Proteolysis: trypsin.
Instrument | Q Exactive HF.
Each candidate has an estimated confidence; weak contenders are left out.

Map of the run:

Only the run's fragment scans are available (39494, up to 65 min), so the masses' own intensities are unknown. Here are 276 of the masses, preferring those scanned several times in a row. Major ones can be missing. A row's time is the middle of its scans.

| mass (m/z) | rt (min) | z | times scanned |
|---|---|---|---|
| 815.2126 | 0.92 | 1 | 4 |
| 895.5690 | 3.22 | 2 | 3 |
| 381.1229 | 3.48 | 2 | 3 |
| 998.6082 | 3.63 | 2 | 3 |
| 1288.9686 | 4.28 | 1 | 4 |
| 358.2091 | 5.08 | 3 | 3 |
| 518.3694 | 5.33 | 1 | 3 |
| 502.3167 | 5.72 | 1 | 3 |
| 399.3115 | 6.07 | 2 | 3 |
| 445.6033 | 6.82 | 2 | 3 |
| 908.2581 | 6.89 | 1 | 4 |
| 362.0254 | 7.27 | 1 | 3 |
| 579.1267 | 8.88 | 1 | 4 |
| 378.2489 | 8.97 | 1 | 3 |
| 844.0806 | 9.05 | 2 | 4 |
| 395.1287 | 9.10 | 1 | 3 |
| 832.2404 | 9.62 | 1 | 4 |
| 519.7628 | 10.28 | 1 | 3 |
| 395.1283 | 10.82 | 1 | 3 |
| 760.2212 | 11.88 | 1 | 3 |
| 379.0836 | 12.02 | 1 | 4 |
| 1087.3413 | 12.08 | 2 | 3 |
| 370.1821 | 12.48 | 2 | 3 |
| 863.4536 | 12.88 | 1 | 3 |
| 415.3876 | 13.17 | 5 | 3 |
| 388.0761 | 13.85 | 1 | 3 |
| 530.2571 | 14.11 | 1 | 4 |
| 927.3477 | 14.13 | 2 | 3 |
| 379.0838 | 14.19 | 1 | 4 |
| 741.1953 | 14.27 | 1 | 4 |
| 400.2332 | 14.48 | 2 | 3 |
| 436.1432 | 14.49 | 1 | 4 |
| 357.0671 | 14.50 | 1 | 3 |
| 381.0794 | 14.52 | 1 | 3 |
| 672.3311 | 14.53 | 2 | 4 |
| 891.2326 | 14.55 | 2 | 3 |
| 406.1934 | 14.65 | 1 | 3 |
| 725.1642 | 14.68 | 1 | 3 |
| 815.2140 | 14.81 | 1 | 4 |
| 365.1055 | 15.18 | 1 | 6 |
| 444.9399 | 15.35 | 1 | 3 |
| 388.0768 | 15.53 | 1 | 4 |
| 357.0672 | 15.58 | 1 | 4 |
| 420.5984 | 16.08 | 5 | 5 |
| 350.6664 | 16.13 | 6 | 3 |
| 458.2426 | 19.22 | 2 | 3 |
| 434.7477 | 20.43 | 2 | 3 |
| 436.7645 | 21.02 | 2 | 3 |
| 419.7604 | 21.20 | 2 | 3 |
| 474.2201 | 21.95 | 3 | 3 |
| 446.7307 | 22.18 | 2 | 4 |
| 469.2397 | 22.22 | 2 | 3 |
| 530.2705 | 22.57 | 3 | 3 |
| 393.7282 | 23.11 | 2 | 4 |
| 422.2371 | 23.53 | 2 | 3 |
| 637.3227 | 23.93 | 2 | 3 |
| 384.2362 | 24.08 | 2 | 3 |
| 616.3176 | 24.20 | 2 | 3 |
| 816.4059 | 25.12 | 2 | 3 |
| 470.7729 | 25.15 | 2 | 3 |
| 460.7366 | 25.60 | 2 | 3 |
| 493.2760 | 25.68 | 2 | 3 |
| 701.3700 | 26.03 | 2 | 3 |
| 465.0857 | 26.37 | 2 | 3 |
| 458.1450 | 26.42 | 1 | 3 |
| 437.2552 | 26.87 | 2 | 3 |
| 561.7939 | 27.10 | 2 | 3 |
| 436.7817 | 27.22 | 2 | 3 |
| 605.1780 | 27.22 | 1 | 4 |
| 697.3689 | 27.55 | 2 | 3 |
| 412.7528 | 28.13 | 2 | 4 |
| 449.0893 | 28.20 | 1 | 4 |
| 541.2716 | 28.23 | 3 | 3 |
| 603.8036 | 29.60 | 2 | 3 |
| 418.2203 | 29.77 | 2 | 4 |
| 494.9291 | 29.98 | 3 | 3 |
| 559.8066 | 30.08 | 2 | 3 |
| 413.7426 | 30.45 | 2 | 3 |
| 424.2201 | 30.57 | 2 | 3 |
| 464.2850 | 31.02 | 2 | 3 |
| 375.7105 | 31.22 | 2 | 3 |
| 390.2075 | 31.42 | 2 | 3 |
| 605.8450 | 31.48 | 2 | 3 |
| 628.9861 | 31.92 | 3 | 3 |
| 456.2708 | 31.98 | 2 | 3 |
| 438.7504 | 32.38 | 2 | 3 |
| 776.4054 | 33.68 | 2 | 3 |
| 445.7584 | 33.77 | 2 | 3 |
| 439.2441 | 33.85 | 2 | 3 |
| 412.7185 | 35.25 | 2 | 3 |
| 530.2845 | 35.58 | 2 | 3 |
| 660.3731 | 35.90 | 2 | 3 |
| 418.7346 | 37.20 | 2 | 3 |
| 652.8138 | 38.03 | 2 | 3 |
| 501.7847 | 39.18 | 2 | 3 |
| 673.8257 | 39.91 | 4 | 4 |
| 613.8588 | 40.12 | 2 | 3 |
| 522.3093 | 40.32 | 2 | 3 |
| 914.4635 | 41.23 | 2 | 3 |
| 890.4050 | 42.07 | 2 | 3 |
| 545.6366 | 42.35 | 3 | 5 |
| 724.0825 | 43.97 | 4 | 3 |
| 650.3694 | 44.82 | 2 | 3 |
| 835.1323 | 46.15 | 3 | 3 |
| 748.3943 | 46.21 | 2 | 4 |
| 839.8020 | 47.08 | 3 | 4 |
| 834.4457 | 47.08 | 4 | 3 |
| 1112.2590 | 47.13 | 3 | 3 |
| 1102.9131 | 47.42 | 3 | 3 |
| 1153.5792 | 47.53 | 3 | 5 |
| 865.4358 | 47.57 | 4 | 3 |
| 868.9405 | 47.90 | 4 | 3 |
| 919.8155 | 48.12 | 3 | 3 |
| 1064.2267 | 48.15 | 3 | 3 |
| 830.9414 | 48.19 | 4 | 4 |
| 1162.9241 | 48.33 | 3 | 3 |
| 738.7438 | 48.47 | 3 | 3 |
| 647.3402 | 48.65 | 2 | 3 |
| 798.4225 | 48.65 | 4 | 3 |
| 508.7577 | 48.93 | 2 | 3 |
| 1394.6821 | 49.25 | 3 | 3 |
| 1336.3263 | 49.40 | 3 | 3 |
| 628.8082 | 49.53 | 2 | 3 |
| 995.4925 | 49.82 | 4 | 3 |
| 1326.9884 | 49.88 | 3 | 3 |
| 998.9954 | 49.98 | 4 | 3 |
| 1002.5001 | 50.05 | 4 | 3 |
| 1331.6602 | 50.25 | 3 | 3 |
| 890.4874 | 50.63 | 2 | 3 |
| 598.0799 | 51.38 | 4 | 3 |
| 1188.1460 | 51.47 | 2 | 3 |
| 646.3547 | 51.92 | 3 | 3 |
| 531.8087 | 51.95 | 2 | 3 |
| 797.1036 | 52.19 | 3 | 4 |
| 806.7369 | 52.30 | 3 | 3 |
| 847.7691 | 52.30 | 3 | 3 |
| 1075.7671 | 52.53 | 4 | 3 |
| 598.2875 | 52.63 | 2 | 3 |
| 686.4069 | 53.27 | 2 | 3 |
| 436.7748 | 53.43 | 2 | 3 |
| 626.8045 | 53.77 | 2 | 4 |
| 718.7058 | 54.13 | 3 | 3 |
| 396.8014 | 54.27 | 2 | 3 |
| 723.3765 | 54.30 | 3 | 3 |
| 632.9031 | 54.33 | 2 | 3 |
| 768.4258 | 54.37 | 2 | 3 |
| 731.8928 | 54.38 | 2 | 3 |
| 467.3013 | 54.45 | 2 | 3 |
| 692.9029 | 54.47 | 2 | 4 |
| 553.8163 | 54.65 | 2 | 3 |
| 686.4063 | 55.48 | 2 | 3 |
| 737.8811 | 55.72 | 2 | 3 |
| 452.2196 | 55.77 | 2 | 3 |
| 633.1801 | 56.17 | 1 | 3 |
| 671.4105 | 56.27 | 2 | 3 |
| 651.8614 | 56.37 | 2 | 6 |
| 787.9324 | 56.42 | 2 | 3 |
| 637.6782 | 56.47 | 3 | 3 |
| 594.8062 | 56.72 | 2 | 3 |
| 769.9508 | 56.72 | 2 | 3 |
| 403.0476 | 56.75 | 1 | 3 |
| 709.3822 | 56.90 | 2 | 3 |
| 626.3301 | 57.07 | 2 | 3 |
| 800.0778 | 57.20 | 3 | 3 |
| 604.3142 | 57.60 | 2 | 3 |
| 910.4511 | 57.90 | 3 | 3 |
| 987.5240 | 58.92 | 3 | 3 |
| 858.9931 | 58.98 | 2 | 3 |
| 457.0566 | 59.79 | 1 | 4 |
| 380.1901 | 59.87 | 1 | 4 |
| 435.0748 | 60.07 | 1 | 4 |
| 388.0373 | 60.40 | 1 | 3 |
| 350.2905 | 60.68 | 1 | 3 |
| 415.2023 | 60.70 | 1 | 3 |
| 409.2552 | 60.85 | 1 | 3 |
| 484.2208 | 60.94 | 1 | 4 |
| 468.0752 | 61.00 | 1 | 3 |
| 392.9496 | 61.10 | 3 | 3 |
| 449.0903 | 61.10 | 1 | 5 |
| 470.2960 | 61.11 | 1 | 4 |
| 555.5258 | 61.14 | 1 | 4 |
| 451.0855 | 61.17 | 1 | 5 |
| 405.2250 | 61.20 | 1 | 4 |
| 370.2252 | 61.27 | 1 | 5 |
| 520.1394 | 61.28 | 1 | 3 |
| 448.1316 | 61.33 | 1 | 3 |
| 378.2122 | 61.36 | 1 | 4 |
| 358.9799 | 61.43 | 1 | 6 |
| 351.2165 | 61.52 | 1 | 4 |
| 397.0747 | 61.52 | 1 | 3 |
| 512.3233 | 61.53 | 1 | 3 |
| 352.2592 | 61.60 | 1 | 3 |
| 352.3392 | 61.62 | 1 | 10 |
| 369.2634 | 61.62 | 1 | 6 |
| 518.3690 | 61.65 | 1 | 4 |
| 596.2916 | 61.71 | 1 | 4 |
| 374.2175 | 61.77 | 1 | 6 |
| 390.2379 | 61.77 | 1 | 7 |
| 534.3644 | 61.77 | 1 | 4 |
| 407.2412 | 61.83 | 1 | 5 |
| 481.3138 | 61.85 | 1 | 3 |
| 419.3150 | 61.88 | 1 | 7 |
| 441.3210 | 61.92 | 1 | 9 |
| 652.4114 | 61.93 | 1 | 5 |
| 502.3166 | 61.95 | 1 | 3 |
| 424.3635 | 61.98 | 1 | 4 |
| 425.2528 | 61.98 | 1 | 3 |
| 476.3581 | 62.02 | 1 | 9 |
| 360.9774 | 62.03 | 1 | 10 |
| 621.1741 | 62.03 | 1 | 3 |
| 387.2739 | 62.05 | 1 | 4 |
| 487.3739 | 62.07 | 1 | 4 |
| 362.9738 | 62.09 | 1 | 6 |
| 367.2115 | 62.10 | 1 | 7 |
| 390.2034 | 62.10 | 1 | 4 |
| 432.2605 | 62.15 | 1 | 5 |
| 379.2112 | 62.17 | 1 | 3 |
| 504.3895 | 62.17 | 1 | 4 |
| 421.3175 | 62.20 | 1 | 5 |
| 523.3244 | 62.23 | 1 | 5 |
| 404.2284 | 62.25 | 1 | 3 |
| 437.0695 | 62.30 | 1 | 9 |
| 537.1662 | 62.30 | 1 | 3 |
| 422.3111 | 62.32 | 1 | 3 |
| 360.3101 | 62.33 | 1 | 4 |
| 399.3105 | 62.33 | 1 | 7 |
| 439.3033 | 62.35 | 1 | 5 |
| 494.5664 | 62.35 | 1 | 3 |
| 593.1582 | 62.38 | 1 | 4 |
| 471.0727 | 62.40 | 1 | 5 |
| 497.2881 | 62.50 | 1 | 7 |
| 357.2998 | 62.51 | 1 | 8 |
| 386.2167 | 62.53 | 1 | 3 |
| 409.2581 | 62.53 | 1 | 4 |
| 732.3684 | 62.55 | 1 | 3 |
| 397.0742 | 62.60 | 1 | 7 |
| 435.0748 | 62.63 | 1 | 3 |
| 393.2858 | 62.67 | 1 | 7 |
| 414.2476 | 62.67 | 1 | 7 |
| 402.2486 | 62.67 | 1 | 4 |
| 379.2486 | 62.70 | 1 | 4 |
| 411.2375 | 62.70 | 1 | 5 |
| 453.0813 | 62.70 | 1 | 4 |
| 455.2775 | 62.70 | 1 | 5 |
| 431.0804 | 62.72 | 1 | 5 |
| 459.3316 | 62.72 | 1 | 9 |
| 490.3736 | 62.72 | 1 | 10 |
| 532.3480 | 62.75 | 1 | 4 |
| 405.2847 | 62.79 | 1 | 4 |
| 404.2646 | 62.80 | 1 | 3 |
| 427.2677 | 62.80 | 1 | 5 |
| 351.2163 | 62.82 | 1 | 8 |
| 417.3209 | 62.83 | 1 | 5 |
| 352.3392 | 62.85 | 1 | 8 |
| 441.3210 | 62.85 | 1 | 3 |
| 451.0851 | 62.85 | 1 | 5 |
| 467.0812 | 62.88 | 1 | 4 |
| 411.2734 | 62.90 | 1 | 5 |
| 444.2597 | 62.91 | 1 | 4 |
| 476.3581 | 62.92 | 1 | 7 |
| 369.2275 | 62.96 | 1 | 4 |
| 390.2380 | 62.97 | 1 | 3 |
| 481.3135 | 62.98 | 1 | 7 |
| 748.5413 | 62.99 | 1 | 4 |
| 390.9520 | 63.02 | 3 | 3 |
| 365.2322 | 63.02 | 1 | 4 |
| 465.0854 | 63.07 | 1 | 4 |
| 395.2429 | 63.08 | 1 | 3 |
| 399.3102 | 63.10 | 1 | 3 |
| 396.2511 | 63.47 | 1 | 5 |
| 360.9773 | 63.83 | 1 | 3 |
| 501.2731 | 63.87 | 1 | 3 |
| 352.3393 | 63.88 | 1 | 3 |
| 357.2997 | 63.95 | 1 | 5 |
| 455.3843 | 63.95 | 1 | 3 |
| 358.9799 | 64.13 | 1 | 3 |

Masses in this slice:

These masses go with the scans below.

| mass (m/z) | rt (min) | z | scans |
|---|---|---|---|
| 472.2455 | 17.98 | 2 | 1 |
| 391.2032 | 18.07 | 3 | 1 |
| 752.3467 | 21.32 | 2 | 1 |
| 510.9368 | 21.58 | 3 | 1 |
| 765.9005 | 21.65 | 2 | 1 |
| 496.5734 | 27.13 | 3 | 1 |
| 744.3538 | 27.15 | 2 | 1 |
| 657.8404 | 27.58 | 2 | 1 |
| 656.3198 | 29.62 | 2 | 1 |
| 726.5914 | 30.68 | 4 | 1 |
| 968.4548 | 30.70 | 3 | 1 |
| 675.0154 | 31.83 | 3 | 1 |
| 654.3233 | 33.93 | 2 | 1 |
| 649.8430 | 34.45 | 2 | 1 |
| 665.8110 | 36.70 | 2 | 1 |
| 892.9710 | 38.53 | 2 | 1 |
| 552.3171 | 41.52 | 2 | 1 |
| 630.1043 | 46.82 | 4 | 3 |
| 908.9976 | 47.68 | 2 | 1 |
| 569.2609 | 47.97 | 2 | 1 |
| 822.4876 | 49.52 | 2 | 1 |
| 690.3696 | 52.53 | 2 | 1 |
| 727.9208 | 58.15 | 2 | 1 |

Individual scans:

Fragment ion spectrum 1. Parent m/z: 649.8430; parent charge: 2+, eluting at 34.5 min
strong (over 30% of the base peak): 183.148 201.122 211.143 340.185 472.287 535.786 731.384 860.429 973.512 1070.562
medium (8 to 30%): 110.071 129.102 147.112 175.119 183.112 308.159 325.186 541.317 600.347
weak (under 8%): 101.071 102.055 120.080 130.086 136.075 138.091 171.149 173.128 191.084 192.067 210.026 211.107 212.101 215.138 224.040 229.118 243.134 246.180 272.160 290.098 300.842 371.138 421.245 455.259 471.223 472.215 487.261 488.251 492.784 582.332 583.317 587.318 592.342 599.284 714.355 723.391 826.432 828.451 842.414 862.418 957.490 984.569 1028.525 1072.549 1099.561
Peaks accounted for: 101.07 -> Imm-Q, 102.06 -> a1, 175.12 -> y1, 183.15 -> internal PL-CO, 201.12 -> a2, 211.11 -> b2-H2O, 211.14 -> internal PL, 215.14 -> internal LE-CO, 229.12 -> b2, 243.13 -> internal LE, 308.16 -> b3-H2O, 340.19 -> internal PLE, 421.25 -> b4-H2O, 455.26 -> y4-NH3, 471.22 -> internal PLEM, 472.29 -> y4, 487.26 -> y8++, 535.79 -> y9++, 582.33 -> y5-H2O, 583.32 -> y5-NH3, 599.28 -> internal PLEMQ, 600.35 -> y5, 714.36 -> y6-NH3, 731.38 -> y6, 842.41 -> y7-H2O, 860.43 -> y7, 973.51 -> y8, 1070.56 -> y9
Match: EVPLEMQPTVR
Reliability: 99%
Next best: none

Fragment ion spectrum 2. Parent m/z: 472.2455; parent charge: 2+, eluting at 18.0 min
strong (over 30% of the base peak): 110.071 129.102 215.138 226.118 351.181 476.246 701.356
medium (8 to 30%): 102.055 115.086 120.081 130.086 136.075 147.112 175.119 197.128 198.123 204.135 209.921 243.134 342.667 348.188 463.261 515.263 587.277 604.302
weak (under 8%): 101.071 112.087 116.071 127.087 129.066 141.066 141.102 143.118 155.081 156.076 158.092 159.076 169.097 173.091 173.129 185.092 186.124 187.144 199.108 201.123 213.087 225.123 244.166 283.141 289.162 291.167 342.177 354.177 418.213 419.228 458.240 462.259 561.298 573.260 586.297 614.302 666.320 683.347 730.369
Peaks accounted for: 101.07 -> Imm-Q, 102.06 -> a1, 129.07 -> internal GA, 129.10 -> y1-H2O, 130.09 -> y1-NH3, 147.11 -> y1, 186.12 -> y2-H2O, 198.12 -> internal PQ-CO, 204.14 -> y2, 215.14 -> a2, 225.12 -> b2-H2O, 226.12 -> internal PQ, 243.13 -> b2, 283.14 -> internal PQG, 291.17 -> y3, 342.18 -> y8-H2O++, 342.67 -> y8-NH3++, 348.19 -> y4, 351.18 -> y8++, 354.18 -> internal PQGA, 419.23 -> y5, 458.24 -> y6-H2O, 476.25 -> y6, 586.30 -> y7-H2O, 587.28 -> y7-NH3, 604.30 -> y7, 683.35 -> y8-H2O, 701.36 -> y8
Match: ELPQGAGSGK
Reliability: 99%
Next best: none

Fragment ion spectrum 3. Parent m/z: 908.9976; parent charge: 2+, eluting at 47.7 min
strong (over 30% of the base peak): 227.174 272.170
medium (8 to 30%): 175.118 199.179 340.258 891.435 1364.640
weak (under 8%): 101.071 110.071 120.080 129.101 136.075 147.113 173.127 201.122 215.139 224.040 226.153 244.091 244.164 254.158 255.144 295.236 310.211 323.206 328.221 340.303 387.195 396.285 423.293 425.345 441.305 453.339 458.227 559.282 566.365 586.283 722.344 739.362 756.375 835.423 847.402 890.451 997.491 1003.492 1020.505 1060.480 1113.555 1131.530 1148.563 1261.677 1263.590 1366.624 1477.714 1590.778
Peaks accounted for: 101.07 -> Imm-Q, 136.08 -> Imm-Y, 175.12 -> y1, 199.18 -> a2, 215.14 -> internal LT, 227.17 -> b2, 244.09 -> internal DQ, 254.16 -> y2-H2O, 255.14 -> y2-NH3, 272.17 -> y2, 310.21 -> internal LLT-H2O, 328.22 -> internal LLT, 340.26 -> b3, 387.20 -> y3, 425.35 -> a4, 441.31 -> internal LLLT, 453.34 -> b4, 458.23 -> y4, 559.28 -> y5, 722.34 -> y6, 739.36 -> y13++, 835.42 -> y7, 1020.51 -> y9, 1131.53 -> y10-NH3, 1148.56 -> y10, 1263.59 -> y11, 1364.64 -> y12, 1477.71 -> y13
Match: LLLLTDQQGLYTADPR
Reliability: 99%
Next best: none

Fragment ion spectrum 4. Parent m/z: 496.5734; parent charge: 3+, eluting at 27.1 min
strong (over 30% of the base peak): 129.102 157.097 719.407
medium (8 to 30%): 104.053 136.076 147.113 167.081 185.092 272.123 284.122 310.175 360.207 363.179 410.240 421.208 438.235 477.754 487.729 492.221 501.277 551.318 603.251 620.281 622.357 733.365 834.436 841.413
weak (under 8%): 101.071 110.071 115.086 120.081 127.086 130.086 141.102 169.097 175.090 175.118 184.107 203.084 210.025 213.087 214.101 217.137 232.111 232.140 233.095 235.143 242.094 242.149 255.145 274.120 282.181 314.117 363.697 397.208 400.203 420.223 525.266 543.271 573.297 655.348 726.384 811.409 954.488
Peaks accounted for: 101.07 -> Imm-Q, 104.05 -> Imm-M, 110.07 -> Imm-H, 129.10 -> y1-H2O, 130.09 -> y1-NH3, 147.11 -> y1, 233.10 -> a2, 314.12 -> b3-H2O, 363.70 -> y7++, 421.21 -> y8++, 477.75 -> y9++, 543.27 -> y10++, 655.35 -> y6, 726.38 -> y7, 841.41 -> y8, 954.49 -> y9
Match: EMAAMLDAHQAATK
Reliability: 90%
Next best: none
Likely interfering peptide: GVDPALQYK [z=2] - 157.10 -> b2, 272.12 -> b3, 310.18 -> y2, 438.24 -> y3, 551.32 -> y4, 622.36 -> y5, 719.41 -> y6, 834.44 -> y7

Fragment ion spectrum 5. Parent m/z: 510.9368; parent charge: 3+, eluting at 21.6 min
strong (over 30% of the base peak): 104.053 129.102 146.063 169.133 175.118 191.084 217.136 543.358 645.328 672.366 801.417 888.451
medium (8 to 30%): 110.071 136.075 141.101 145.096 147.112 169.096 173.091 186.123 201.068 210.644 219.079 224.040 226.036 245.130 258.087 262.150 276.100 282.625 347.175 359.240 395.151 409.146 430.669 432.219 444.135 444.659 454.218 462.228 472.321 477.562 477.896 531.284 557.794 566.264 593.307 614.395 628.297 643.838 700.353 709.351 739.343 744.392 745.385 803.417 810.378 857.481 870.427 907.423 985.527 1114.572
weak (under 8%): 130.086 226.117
Peaks accounted for: 104.05 -> Imm-M, 175.12 -> y1, 217.14 -> a2, 245.13 -> b2, 262.15 -> y2, 462.23 -> y4, 557.79 -> y10++, 593.31 -> y11++, 643.84 -> y12++, 672.37 -> y6, 700.35 -> y13-H2O++, 709.35 -> y13++, 857.48 -> y8, 985.53 -> y9, 1114.57 -> y10
Match: IMTAEQGKPLAESR
Reliability: 99%
Next best: none
Likely interfering peptide: MSGVNVQER [z=2] - 219.08 -> b2, 276.10 -> b3, 432.22 -> y3, 531.28 -> y4, 645.33 -> y5, 744.39 -> y6, 801.42 -> y7, 888.45 -> y8

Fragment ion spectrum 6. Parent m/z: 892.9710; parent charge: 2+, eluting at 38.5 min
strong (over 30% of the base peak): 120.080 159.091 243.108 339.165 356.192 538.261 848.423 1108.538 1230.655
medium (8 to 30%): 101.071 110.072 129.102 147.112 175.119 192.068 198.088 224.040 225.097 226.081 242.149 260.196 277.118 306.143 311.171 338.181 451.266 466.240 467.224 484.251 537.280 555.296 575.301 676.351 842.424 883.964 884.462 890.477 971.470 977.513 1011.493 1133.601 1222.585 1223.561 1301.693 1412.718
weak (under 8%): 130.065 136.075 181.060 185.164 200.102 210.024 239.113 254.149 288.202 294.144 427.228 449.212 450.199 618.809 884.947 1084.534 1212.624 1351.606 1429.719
Peaks accounted for: 101.07 -> a1, 129.10 -> y1-H2O, 147.11 -> y1, 200.10 -> internal QA, 225.10 -> b2-H2O, 226.08 -> b2-NH3, 242.15 -> internal LQ, 243.11 -> b2, 254.15 -> internal PGV, 260.20 -> y2, 338.18 -> b3-H2O, 339.17 -> b3-NH3, 356.19 -> b3, 427.23 -> internal NLQA, 466.24 -> b4-H2O, 467.22 -> b4-NH3, 484.25 -> b4, 537.28 -> b5-H2O, 538.26 -> b5-NH3, 575.30 -> y5, 676.35 -> y6, 883.96 -> parent-H2O++, 884.46 -> parent-NH3++, 890.48 -> y8, 977.51 -> y9, 1133.60 -> y11, 1230.66 -> y12, 1301.69 -> y13, 1412.72 -> y14-NH3
Match: QNLQAPGVSTITADEIK
Reliability: 99%
Next best: none

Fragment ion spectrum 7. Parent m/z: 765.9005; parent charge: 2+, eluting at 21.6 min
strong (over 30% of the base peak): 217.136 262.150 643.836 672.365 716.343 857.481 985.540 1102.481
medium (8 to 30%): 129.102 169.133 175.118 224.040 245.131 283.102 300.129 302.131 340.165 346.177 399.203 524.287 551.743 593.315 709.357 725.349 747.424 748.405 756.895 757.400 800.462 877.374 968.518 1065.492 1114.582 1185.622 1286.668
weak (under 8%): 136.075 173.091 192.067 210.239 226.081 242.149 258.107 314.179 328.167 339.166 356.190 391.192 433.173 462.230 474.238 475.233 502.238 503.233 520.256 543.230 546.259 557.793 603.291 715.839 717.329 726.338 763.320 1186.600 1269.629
Same neutral mass as scan 5, in a different charge state and at about the same time. Recurring here: scan 5's y6, y8, y9, y10, y10++, y11++, y12++ and y13++.
Peaks accounted for: 173.09 -> internal TA, 175.12 -> y1, 217.14 -> a2, 245.13 -> b2, 258.11 -> internal EQ, 262.15 -> y2, 302.13 -> internal TAE, 314.18 -> internal QGK, 328.17 -> b3-H2O, 346.18 -> b3, 391.19 -> y3, 399.20 -> b4-H2O, 433.17 -> internal MTAE, 462.23 -> y4, 546.26 -> b5, 557.79 -> y10++, 593.32 -> y11++, 643.84 -> y12++, 672.37 -> y6, 709.36 -> y13++, 756.90 -> parent-H2O++, 757.40 -> parent-H2O++ isotope, 800.46 -> y7, 857.48 -> y8, 968.52 -> y9-NH3, 985.54 -> y9, 1114.58 -> y10, 1185.62 -> y11, 1286.67 -> y12
Match: IMTAEQGKPLAESR
Reliability: 99%
Next best: none

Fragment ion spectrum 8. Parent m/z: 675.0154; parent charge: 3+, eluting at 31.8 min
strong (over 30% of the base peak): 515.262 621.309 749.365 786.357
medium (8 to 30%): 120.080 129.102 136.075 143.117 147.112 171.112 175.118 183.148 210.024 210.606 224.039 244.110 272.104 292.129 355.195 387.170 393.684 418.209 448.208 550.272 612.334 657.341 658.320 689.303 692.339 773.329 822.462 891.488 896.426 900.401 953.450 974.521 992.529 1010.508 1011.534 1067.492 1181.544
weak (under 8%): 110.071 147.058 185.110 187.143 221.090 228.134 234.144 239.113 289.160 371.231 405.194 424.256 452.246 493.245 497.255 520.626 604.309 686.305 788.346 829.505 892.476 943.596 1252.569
Peaks accounted for: 129.10 -> y1-H2O, 147.11 -> y1, 355.20 -> b7++, 371.23 -> b3, 393.68 -> y6++, 418.21 -> y3, 452.25 -> internal PSGPI, 497.26 -> y4-H2O, 515.26 -> y4, 612.33 -> b6, 689.30 -> y5, 786.36 -> y6, 822.46 -> b8, 891.49 -> b9-H2O, 892.48 -> b9-NH3, 900.40 -> y7, 992.53 -> b10-H2O
Match: KLEPSGPISTINPC[+71.0371]PPC[+71.0371]K
Reliability: 90%
Next best: none

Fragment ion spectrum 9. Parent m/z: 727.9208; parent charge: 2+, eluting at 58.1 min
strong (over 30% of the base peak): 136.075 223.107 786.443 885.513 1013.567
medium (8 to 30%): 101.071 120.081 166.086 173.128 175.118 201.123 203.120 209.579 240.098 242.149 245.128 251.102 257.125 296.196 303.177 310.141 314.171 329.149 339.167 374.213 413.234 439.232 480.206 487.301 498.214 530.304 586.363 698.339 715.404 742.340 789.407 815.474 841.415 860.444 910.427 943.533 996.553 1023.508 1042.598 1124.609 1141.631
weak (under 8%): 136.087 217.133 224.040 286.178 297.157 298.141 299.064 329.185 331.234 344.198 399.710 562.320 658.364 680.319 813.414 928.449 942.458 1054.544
Peaks accounted for: 101.07 -> Imm-Q, 173.13 -> a2, 175.12 -> y1, 201.12 -> b2, 242.15 -> internal LAG, 296.20 -> b3-H2O, 303.18 -> y3, 374.21 -> y4, 487.30 -> y5, 562.32 -> y11-H2O++, 586.36 -> y6, 715.40 -> y7, 786.44 -> y8, 885.51 -> y9, 996.55 -> y10-NH3, 1013.57 -> y10, 1124.61 -> y11-NH3, 1141.63 -> y11
Match: LSLQQVAEVLAGAR
Reliability: 99%
Next best: none

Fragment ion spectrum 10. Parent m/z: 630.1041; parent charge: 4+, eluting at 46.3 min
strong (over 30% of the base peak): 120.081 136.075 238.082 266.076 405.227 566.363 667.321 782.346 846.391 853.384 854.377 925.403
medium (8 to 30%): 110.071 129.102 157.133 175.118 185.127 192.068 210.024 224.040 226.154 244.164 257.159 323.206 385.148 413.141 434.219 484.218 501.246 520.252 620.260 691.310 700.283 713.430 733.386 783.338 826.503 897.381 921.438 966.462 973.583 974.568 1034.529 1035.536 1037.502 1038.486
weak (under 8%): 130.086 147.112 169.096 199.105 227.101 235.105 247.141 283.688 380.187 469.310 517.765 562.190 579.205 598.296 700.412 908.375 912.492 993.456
Peaks accounted for: none
Match: not identified
Seems to contain ions of: FKDNDYAAIADFDMVR [z=3] - 175.12 -> y1, 405.23 -> y3, 520.25 -> y4, 667.32 -> y5, 782.35 -> y6, 853.38 -> y7, 925.40 -> b8, 1037.50 -> y9, 1038.49 -> b9

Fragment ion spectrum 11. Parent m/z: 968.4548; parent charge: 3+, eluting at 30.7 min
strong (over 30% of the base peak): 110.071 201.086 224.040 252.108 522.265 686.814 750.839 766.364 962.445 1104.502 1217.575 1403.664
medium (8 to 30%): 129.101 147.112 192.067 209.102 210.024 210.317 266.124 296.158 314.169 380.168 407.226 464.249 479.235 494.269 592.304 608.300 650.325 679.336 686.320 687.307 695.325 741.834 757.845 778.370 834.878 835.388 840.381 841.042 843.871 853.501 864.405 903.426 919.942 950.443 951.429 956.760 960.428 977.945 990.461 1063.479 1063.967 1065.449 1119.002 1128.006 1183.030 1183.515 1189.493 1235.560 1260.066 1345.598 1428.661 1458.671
Peaks accounted for: 110.07 -> Imm-H, 129.10 -> y1-H2O, 147.11 -> y1, 201.09 -> b2, 209.10 -> internal AH, 266.12 -> internal HQ, 296.16 -> b3-H2O, 314.17 -> b3, 407.23 -> y3, 464.25 -> y4, 494.27 -> a5, 522.27 -> b5, 608.30 -> y6, 650.33 -> b6, 679.34 -> y7, 686.81 -> b13++, 741.83 -> b14-H2O++, 750.84 -> b14++, 757.85 -> y14-NH3++, 766.36 -> y8, 778.37 -> b7, 834.88 -> b15-H2O++, 835.39 -> b8, 843.87 -> b15++, 903.43 -> y9, 919.94 -> y17++, 962.45 -> parent-H2O+++, 990.46 -> y10, 1063.48 -> y20++, 1065.45 -> b10, 1104.50 -> y11, 1119.00 -> y21-NH3++, 1183.03 -> y22-NH3++, 1217.58 -> y12, 1235.56 -> b12, 1260.07 -> y23++, 1403.66 -> y13
Match: EALAHQQGDDLGHQWLNSHSAGSGPYK
Reliability: 99%
Next best: none
Likely interfering peptide: NHQVIGVSEMYSSESAAK [z=2] - 252.11 -> b2, 380.17 -> b3, 479.24 -> b4, 1189.49 -> y11, 1458.67 -> y14

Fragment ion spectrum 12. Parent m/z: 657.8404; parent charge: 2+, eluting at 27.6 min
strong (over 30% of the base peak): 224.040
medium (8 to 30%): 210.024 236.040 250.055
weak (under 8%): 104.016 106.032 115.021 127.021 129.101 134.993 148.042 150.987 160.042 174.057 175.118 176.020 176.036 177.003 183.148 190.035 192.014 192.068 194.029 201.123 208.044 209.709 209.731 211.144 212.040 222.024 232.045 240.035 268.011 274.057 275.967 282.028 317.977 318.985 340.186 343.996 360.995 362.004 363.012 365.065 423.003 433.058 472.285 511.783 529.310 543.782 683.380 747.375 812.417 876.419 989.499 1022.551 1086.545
Against scan 1, the neutral mass is about 15.99 Da heavier. Shared peaks include that scan's y1 and y4. Moved by the same mass, divided by the ion's charge: scan 1's y6 to 747.38, y7 to 876.42, y8 to 989.50, y9 to 1086.55, y9++ to 543.78.
Peaks accounted for: 175.12 -> y1, 201.12 -> a2, 472.29 -> y4, 511.78 -> y9-CH4SO++, 543.78 -> y9++, 683.38 -> y6-CH4SO, 747.38 -> y6, 812.42 -> y7-CH4SO, 876.42 -> y7, 989.50 -> y8, 1022.55 -> y9-CH4SO, 1086.55 -> y9
Match: EVPLEM[Oxidation]QPTVR
Reliability: 90%
Next best: none

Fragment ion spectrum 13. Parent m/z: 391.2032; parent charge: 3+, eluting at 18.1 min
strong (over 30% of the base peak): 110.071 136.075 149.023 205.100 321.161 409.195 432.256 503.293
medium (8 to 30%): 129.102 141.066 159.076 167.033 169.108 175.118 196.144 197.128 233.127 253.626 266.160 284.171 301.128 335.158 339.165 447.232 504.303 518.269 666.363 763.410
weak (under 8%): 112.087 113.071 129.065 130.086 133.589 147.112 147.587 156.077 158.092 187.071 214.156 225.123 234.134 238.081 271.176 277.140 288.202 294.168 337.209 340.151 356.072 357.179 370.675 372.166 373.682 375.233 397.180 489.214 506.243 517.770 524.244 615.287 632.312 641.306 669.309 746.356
Peaks accounted for: 110.07 -> Imm-H, 112.09 -> Imm-R-NH3, 129.07 -> internal AG, 136.08 -> Imm-Y, 147.59 -> b2++, 158.09 -> y1-NH3, 175.12 -> y1, 205.10 -> b3++, 253.63 -> b4++, 271.18 -> y2-NH3, 277.14 -> b2-NH3, 288.20 -> y2, 294.17 -> b2, 335.16 -> b5++, 370.68 -> b6++, 375.23 -> y3, 409.20 -> b3, 432.26 -> y4, 489.21 -> b4-NH3, 503.29 -> y5, 506.24 -> b4, 517.77 -> y9++, 666.36 -> y6, 669.31 -> b5, 763.41 -> y7
Match: HRDPYAGSLR
Reliability: 99%
Next best: none
Likely interfering peptide: QLDANNAYHK [z=3] - 147.11 -> y1, 284.17 -> y2, 447.23 -> y3, 518.27 -> y4, 632.31 -> y5, 746.36 -> y6

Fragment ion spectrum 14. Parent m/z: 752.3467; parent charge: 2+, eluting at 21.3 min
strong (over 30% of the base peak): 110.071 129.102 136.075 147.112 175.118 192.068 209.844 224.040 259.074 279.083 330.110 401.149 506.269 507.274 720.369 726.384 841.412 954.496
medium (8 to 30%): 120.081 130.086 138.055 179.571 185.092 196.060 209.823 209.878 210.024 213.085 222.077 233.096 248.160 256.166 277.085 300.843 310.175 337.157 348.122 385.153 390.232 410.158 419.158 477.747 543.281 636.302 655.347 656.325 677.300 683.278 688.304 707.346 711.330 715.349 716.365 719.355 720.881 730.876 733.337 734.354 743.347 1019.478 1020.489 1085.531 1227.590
Compared with scan 4, the neutral mass is about 15.98 Da heavier. Recurring here: that scan's y1, y6, y7, y8, y9 and y9++.
Peaks accounted for: 110.07 -> Imm-H, 129.10 -> y1-H2O, 130.09 -> y1-NH3, 147.11 -> y1, 213.09 -> b2-CH4SO, 248.16 -> y2, 259.07 -> b2-H2O, 277.09 -> b2, 330.11 -> b3-H2O, 348.12 -> b3, 390.23 -> y4, 401.15 -> b4-H2O, 419.16 -> b4, 477.75 -> y9++, 655.35 -> y6, 726.38 -> y7, 743.35 -> parent-H2O++, 841.41 -> y8, 954.50 -> y9, 1085.53 -> y10
Match: EM[Oxidation]AAMLDAHQAATK
Reliability: 99%
Next best: none

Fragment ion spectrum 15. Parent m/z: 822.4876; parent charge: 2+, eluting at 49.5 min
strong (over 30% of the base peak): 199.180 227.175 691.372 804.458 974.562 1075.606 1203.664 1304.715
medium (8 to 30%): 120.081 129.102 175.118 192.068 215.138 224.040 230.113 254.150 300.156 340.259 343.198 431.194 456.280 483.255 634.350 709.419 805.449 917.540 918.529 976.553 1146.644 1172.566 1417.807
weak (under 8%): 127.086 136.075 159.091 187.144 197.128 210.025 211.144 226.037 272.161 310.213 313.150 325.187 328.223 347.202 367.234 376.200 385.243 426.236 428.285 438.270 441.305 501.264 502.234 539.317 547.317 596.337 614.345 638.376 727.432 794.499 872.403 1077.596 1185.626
Peaks accounted for: 175.12 -> y1, 187.14 -> internal IT-CO, 197.13 -> internal IT-H2O, 199.18 -> a2, 215.14 -> internal IT, 227.18 -> b2, 230.11 -> internal TGA, 254.15 -> internal ITG-H2O, 272.16 -> internal ITG, 310.21 -> internal LIT-H2O, 328.22 -> internal LIT, 340.26 -> b3, 343.20 -> internal ITGA, 347.20 -> y3, 385.24 -> internal LITG, 441.31 -> b4, 547.32 -> y5, 634.35 -> y6, 691.37 -> y7, 709.42 -> b8-H2O, 727.43 -> b8, 804.46 -> y8, 917.54 -> y9, 974.56 -> y10, 1075.61 -> y11, 1146.64 -> y12, 1203.66 -> y13, 1304.72 -> y14, 1417.81 -> y15
Match: ILITGATGLIGSSLTAR
Reliability: 99%
Next best: none

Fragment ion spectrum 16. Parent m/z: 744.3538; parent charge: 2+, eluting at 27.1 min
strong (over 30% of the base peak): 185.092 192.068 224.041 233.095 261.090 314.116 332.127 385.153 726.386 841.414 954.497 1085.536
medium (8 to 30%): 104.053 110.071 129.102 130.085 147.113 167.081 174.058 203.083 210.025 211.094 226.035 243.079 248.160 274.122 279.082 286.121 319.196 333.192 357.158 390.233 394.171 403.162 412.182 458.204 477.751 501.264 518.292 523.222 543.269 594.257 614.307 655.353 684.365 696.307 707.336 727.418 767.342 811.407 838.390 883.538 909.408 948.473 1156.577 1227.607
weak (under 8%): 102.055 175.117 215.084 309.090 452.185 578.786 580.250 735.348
Same neutral mass as scan 4, at another charge and at about the same time. Shared peaks include scan 4's y1, y6, y7, y8, y9, y9++ and y10++.
Peaks accounted for: 102.06 -> a1, 104.05 -> Imm-M, 110.07 -> Imm-H, 129.10 -> y1-H2O, 130.09 -> y1-NH3, 147.11 -> y1, 203.08 -> internal MA, 233.10 -> a2, 243.08 -> b2-H2O, 248.16 -> y2, 261.09 -> b2, 274.12 -> internal MAA, 314.12 -> b3-H2O, 319.20 -> y3, 332.13 -> b3, 385.15 -> b4-H2O, 390.23 -> y4, 403.16 -> b4, 452.19 -> internal DAHQ, 477.75 -> y9++, 501.26 -> y5-NH3, 518.29 -> y5, 543.27 -> y10++, 578.79 -> y11++, 614.31 -> y12++, 655.35 -> y6, 726.39 -> y7, 735.35 -> parent-H2O++, 841.41 -> y8, 954.50 -> y9, 1085.54 -> y10, 1156.58 -> y11, 1227.61 -> y12
Match: EMAAMLDAHQAATK
Reliability: 99%
Next best: none

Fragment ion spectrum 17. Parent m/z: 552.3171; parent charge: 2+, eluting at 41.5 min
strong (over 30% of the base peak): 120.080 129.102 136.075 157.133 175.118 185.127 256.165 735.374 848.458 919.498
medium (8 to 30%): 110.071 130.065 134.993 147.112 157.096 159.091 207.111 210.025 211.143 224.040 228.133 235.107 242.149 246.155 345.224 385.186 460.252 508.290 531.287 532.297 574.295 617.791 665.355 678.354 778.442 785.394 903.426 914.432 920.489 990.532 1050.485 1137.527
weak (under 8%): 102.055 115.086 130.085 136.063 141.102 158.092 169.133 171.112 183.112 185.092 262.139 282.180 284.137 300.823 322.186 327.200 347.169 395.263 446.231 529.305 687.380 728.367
Peaks accounted for: 120.08 -> Imm-F, 157.13 -> a2, 158.09 -> y1-NH3, 171.11 -> internal LG, 175.12 -> y1, 185.13 -> b2, 242.15 -> internal ALG, 256.17 -> b3, 347.17 -> internal GFAA, 460.25 -> y4, 531.29 -> y5, 678.35 -> y6, 735.37 -> y7, 848.46 -> y8, 919.50 -> y9, 990.53 -> y10
Match: LAALGFAAVDR
Reliability: 90%
Next best: none

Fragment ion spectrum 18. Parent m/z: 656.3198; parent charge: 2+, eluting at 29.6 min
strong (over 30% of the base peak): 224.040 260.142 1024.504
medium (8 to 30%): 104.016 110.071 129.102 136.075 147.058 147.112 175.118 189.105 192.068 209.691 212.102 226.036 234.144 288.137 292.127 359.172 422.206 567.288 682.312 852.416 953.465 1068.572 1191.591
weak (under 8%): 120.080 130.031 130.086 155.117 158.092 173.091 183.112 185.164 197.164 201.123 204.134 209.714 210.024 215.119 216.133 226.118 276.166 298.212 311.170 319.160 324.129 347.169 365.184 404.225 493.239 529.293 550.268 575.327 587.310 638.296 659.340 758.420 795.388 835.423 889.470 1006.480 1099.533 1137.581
Peaks accounted for: 136.08 -> Imm-Y, 147.06 -> a1, 158.09 -> y1-NH3, 173.09 -> internal AT, 175.12 -> y1, 260.14 -> a2, 276.17 -> y2, 288.14 -> b2, 292.13 -> internal YQ, 359.17 -> b3, 404.23 -> y3, 567.29 -> y4, 682.31 -> y5, 795.39 -> y6, 852.42 -> y7, 953.47 -> y8, 1006.48 -> y9-H2O, 1024.50 -> y9, 1137.58 -> y10
Match: C[+71.0371]IATGIDYQTR
Reliability: 90%
Next best: none

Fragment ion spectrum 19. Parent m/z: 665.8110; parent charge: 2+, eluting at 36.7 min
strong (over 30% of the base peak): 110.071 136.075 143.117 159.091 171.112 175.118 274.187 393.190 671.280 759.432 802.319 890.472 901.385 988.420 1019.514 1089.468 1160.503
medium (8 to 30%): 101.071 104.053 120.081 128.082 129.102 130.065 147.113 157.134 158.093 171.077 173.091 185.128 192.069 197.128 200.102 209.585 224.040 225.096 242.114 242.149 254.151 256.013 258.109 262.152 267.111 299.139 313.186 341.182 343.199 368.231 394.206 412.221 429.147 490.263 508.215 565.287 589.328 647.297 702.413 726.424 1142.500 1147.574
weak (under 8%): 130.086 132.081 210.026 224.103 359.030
Peaks accounted for: 104.05 -> Imm-M, 136.08 -> Imm-Y, 143.12 -> a2, 158.09 -> y1-NH3, 171.11 -> b2, 173.09 -> internal AT, 175.12 -> y1, 242.15 -> b3, 262.15 -> y2, 343.20 -> b4, 393.19 -> y3, 412.22 -> b5-H2O, 508.22 -> y4, 671.28 -> y5, 802.32 -> y6, 901.39 -> y7, 988.42 -> y8, 1089.47 -> y9, 1142.50 -> y10-H2O, 1160.50 -> y10
Match: AVATSVMYDMSR
Reliability: 99%
Next best: none
Likely interfering peptide: LAQEMGIVTDVR [z=2] - 185.13 -> b2, 274.19 -> y2, 313.19 -> b3, 490.26 -> y4, 589.33 -> y5, 702.41 -> y6, 759.43 -> y7, 890.47 -> y8, 1019.51 -> y9, 1147.57 -> y10

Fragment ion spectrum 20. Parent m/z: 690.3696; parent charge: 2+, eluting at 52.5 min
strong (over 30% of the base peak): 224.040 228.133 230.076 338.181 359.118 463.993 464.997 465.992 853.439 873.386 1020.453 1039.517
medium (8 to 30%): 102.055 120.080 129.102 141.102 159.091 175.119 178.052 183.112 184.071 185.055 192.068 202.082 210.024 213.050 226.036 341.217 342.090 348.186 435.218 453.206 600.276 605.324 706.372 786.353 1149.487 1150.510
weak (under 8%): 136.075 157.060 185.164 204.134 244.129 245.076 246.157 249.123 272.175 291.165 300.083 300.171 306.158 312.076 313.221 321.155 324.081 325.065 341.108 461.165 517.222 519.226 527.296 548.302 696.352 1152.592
Peaks accounted for: 120.08 -> Imm-F, 129.10 -> y1-H2O, 159.09 -> Imm-W, 184.07 -> internal GSG-H2O, 202.08 -> internal GSG, 204.13 -> y2, 228.13 -> b3, 291.17 -> y3, 313.22 -> a4, 341.22 -> b4, 348.19 -> y4, 435.22 -> y5, 527.30 -> b5, 548.30 -> y6, 605.32 -> y7, 706.37 -> y8, 853.44 -> y9, 1039.52 -> y10, 1152.59 -> y11
Match: GAVLWFTGLSGSGK
Reliability: 99%
Next best: none
Likely interfering peptide: NDEFSWFDYR [z=2] - 175.12 -> y1, 230.08 -> b2, 338.18 -> y2, 359.12 -> b3, 453.21 -> y3, 600.28 -> y4, 786.35 -> y5, 873.39 -> y6, 1020.45 -> y7

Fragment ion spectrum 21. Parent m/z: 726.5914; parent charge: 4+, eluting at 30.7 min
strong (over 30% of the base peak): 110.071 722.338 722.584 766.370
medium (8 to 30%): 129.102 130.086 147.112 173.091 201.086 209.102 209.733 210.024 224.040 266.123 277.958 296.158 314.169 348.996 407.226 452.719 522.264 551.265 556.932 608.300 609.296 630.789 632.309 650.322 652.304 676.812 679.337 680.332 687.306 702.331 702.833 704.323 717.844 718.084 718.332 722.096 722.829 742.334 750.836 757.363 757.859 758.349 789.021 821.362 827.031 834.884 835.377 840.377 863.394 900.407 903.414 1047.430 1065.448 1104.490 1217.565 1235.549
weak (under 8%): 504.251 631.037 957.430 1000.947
Same neutral mass as scan 11, at another charge and at about the same time. Shared peaks include that scan's b14++, y1, y3, y6, y7, y8, y9 and y11.
Peaks accounted for: 110.07 -> Imm-H, 129.10 -> y1-H2O, 130.09 -> y1-NH3, 147.11 -> y1, 173.09 -> a2, 201.09 -> b2, 209.10 -> internal AH, 266.12 -> internal HQ, 296.16 -> b3-H2O, 314.17 -> b3, 407.23 -> y3, 504.25 -> b5-H2O, 522.26 -> b5, 556.93 -> y15+++, 608.30 -> y6, 609.30 -> y12++, 632.31 -> b6-H2O, 650.32 -> b6, 679.34 -> y7, 702.33 -> y13++, 702.83 -> y13++ isotope, 722.10 -> parent-H2O++++, 722.34 -> parent-NH3++++, 722.58 -> parent-NH3++++ isotope, 722.83 -> parent-NH3++++ 2nd isotope, 742.33 -> b20+++, 750.84 -> b14++, 757.36 -> y14-H2O++, 757.86 -> y14-NH3++, 766.37 -> y8, 834.88 -> y15++, 835.38 -> b15-NH3++, 840.38 -> y23+++, 863.39 -> y16++, 900.41 -> b16++, 903.41 -> y9, 957.43 -> b17++, 1000.95 -> b18++, 1047.43 -> b10-H2O, 1065.45 -> b10, 1104.49 -> y11, 1217.57 -> b12-H2O, 1235.55 -> b12
Match: EALAHQQGDDLGHQWLNSHSAGSGPYK
Reliability: 99%
Next best: none

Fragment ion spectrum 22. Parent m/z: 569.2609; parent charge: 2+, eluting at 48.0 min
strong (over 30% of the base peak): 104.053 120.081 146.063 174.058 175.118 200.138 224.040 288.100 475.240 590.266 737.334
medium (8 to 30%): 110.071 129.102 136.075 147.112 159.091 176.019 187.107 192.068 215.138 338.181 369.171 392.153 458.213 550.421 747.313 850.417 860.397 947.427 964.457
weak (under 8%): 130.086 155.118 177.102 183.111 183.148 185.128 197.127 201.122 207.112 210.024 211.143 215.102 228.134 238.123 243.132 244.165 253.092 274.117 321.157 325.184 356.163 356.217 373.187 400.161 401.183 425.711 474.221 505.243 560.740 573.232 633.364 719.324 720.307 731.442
Peaks accounted for: 104.05 -> Imm-M, 110.07 -> Imm-H, 120.08 -> Imm-F, 136.08 -> Imm-Y, 146.06 -> a1, 174.06 -> b1, 175.12 -> y1, 200.14 -> internal NI-CO, 228.13 -> internal NI, 253.09 -> internal DH, 288.10 -> b2, 321.16 -> y2-NH3, 338.18 -> y2, 369.17 -> y5++, 373.19 -> a3, 400.16 -> internal FDH, 401.18 -> b3, 425.71 -> y6++, 458.21 -> y3-NH3, 474.22 -> y7-NH3++, 475.24 -> y3, 560.74 -> parent-NH3++, 590.27 -> y4, 719.32 -> y5-H2O, 720.31 -> y5-NH3, 737.33 -> y5, 850.42 -> y6, 947.43 -> y7-NH3, 964.46 -> y7
Match: [Acetyl]-MNIFDHYR
Reliability: 99%
Next best: none

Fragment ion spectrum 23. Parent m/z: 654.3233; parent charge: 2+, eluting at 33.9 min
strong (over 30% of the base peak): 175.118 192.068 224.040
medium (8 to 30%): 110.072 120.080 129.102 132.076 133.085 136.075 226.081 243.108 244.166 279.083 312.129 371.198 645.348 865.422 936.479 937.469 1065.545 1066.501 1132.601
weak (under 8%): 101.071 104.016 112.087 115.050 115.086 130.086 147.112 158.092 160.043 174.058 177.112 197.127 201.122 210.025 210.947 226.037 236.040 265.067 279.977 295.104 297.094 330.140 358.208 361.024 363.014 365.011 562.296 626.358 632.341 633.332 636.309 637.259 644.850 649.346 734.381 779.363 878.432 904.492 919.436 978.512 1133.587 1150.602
Peaks accounted for: 101.07 -> Imm-Q, 120.08 -> Imm-F, 129.10 -> y1-H2O, 130.09 -> y1-NH3, 147.11 -> y1, 226.08 -> b2-NH3, 243.11 -> b2, 244.17 -> y2, 312.13 -> b3-H2O, 330.14 -> b3, 358.21 -> y3, 562.30 -> y5, 633.33 -> y6, 734.38 -> y7, 865.42 -> y8, 978.51 -> y9, 1065.55 -> y10
Match: NQSIMTAGFNPK
Reliability: 99%
Next best: none

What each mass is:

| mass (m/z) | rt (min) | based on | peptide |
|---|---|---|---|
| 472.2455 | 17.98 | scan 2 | ELPQGAGSGK |
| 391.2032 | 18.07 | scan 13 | HRDPYAGSLR |
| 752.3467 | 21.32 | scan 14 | EM[Oxidation]AAMLDAHQAATK |
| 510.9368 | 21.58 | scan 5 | IMTAEQGKPLAESR |
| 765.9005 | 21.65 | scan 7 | IMTAEQGKPLAESR |
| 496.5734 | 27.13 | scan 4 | EMAAMLDAHQAATK |
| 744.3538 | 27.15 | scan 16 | EMAAMLDAHQAATK |
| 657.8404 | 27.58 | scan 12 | EVPLEM[Oxidation]QPTVR |
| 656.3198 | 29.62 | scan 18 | C[+71.0371]IATGIDYQTR |
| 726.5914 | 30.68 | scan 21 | EALAHQQGDDLGHQWLNSHSAGSGPYK |
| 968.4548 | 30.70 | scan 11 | EALAHQQGDDLGHQWLNSHSAGSGPYK |
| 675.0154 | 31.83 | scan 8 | KLEPSGPISTINPC[+71.0371]PPC[+71.0371]K |
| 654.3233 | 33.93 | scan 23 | NQSIMTAGFNPK |
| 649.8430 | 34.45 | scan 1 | EVPLEMQPTVR |
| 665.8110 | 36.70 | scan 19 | AVATSVMYDMSR |
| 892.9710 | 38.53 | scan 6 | QNLQAPGVSTITADEIK |
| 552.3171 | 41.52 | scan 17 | LAALGFAAVDR |
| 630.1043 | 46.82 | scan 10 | unlabelled |
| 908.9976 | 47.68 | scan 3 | LLLLTDQQGLYTADPR |
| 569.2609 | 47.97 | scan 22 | [Acetyl]-MNIFDHYR |
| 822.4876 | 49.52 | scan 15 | ILITGATGLIGSSLTAR |
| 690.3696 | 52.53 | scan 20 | GAVLWFTGLSGSGK |
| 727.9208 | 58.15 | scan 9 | LSLQQVAEVLAGAR |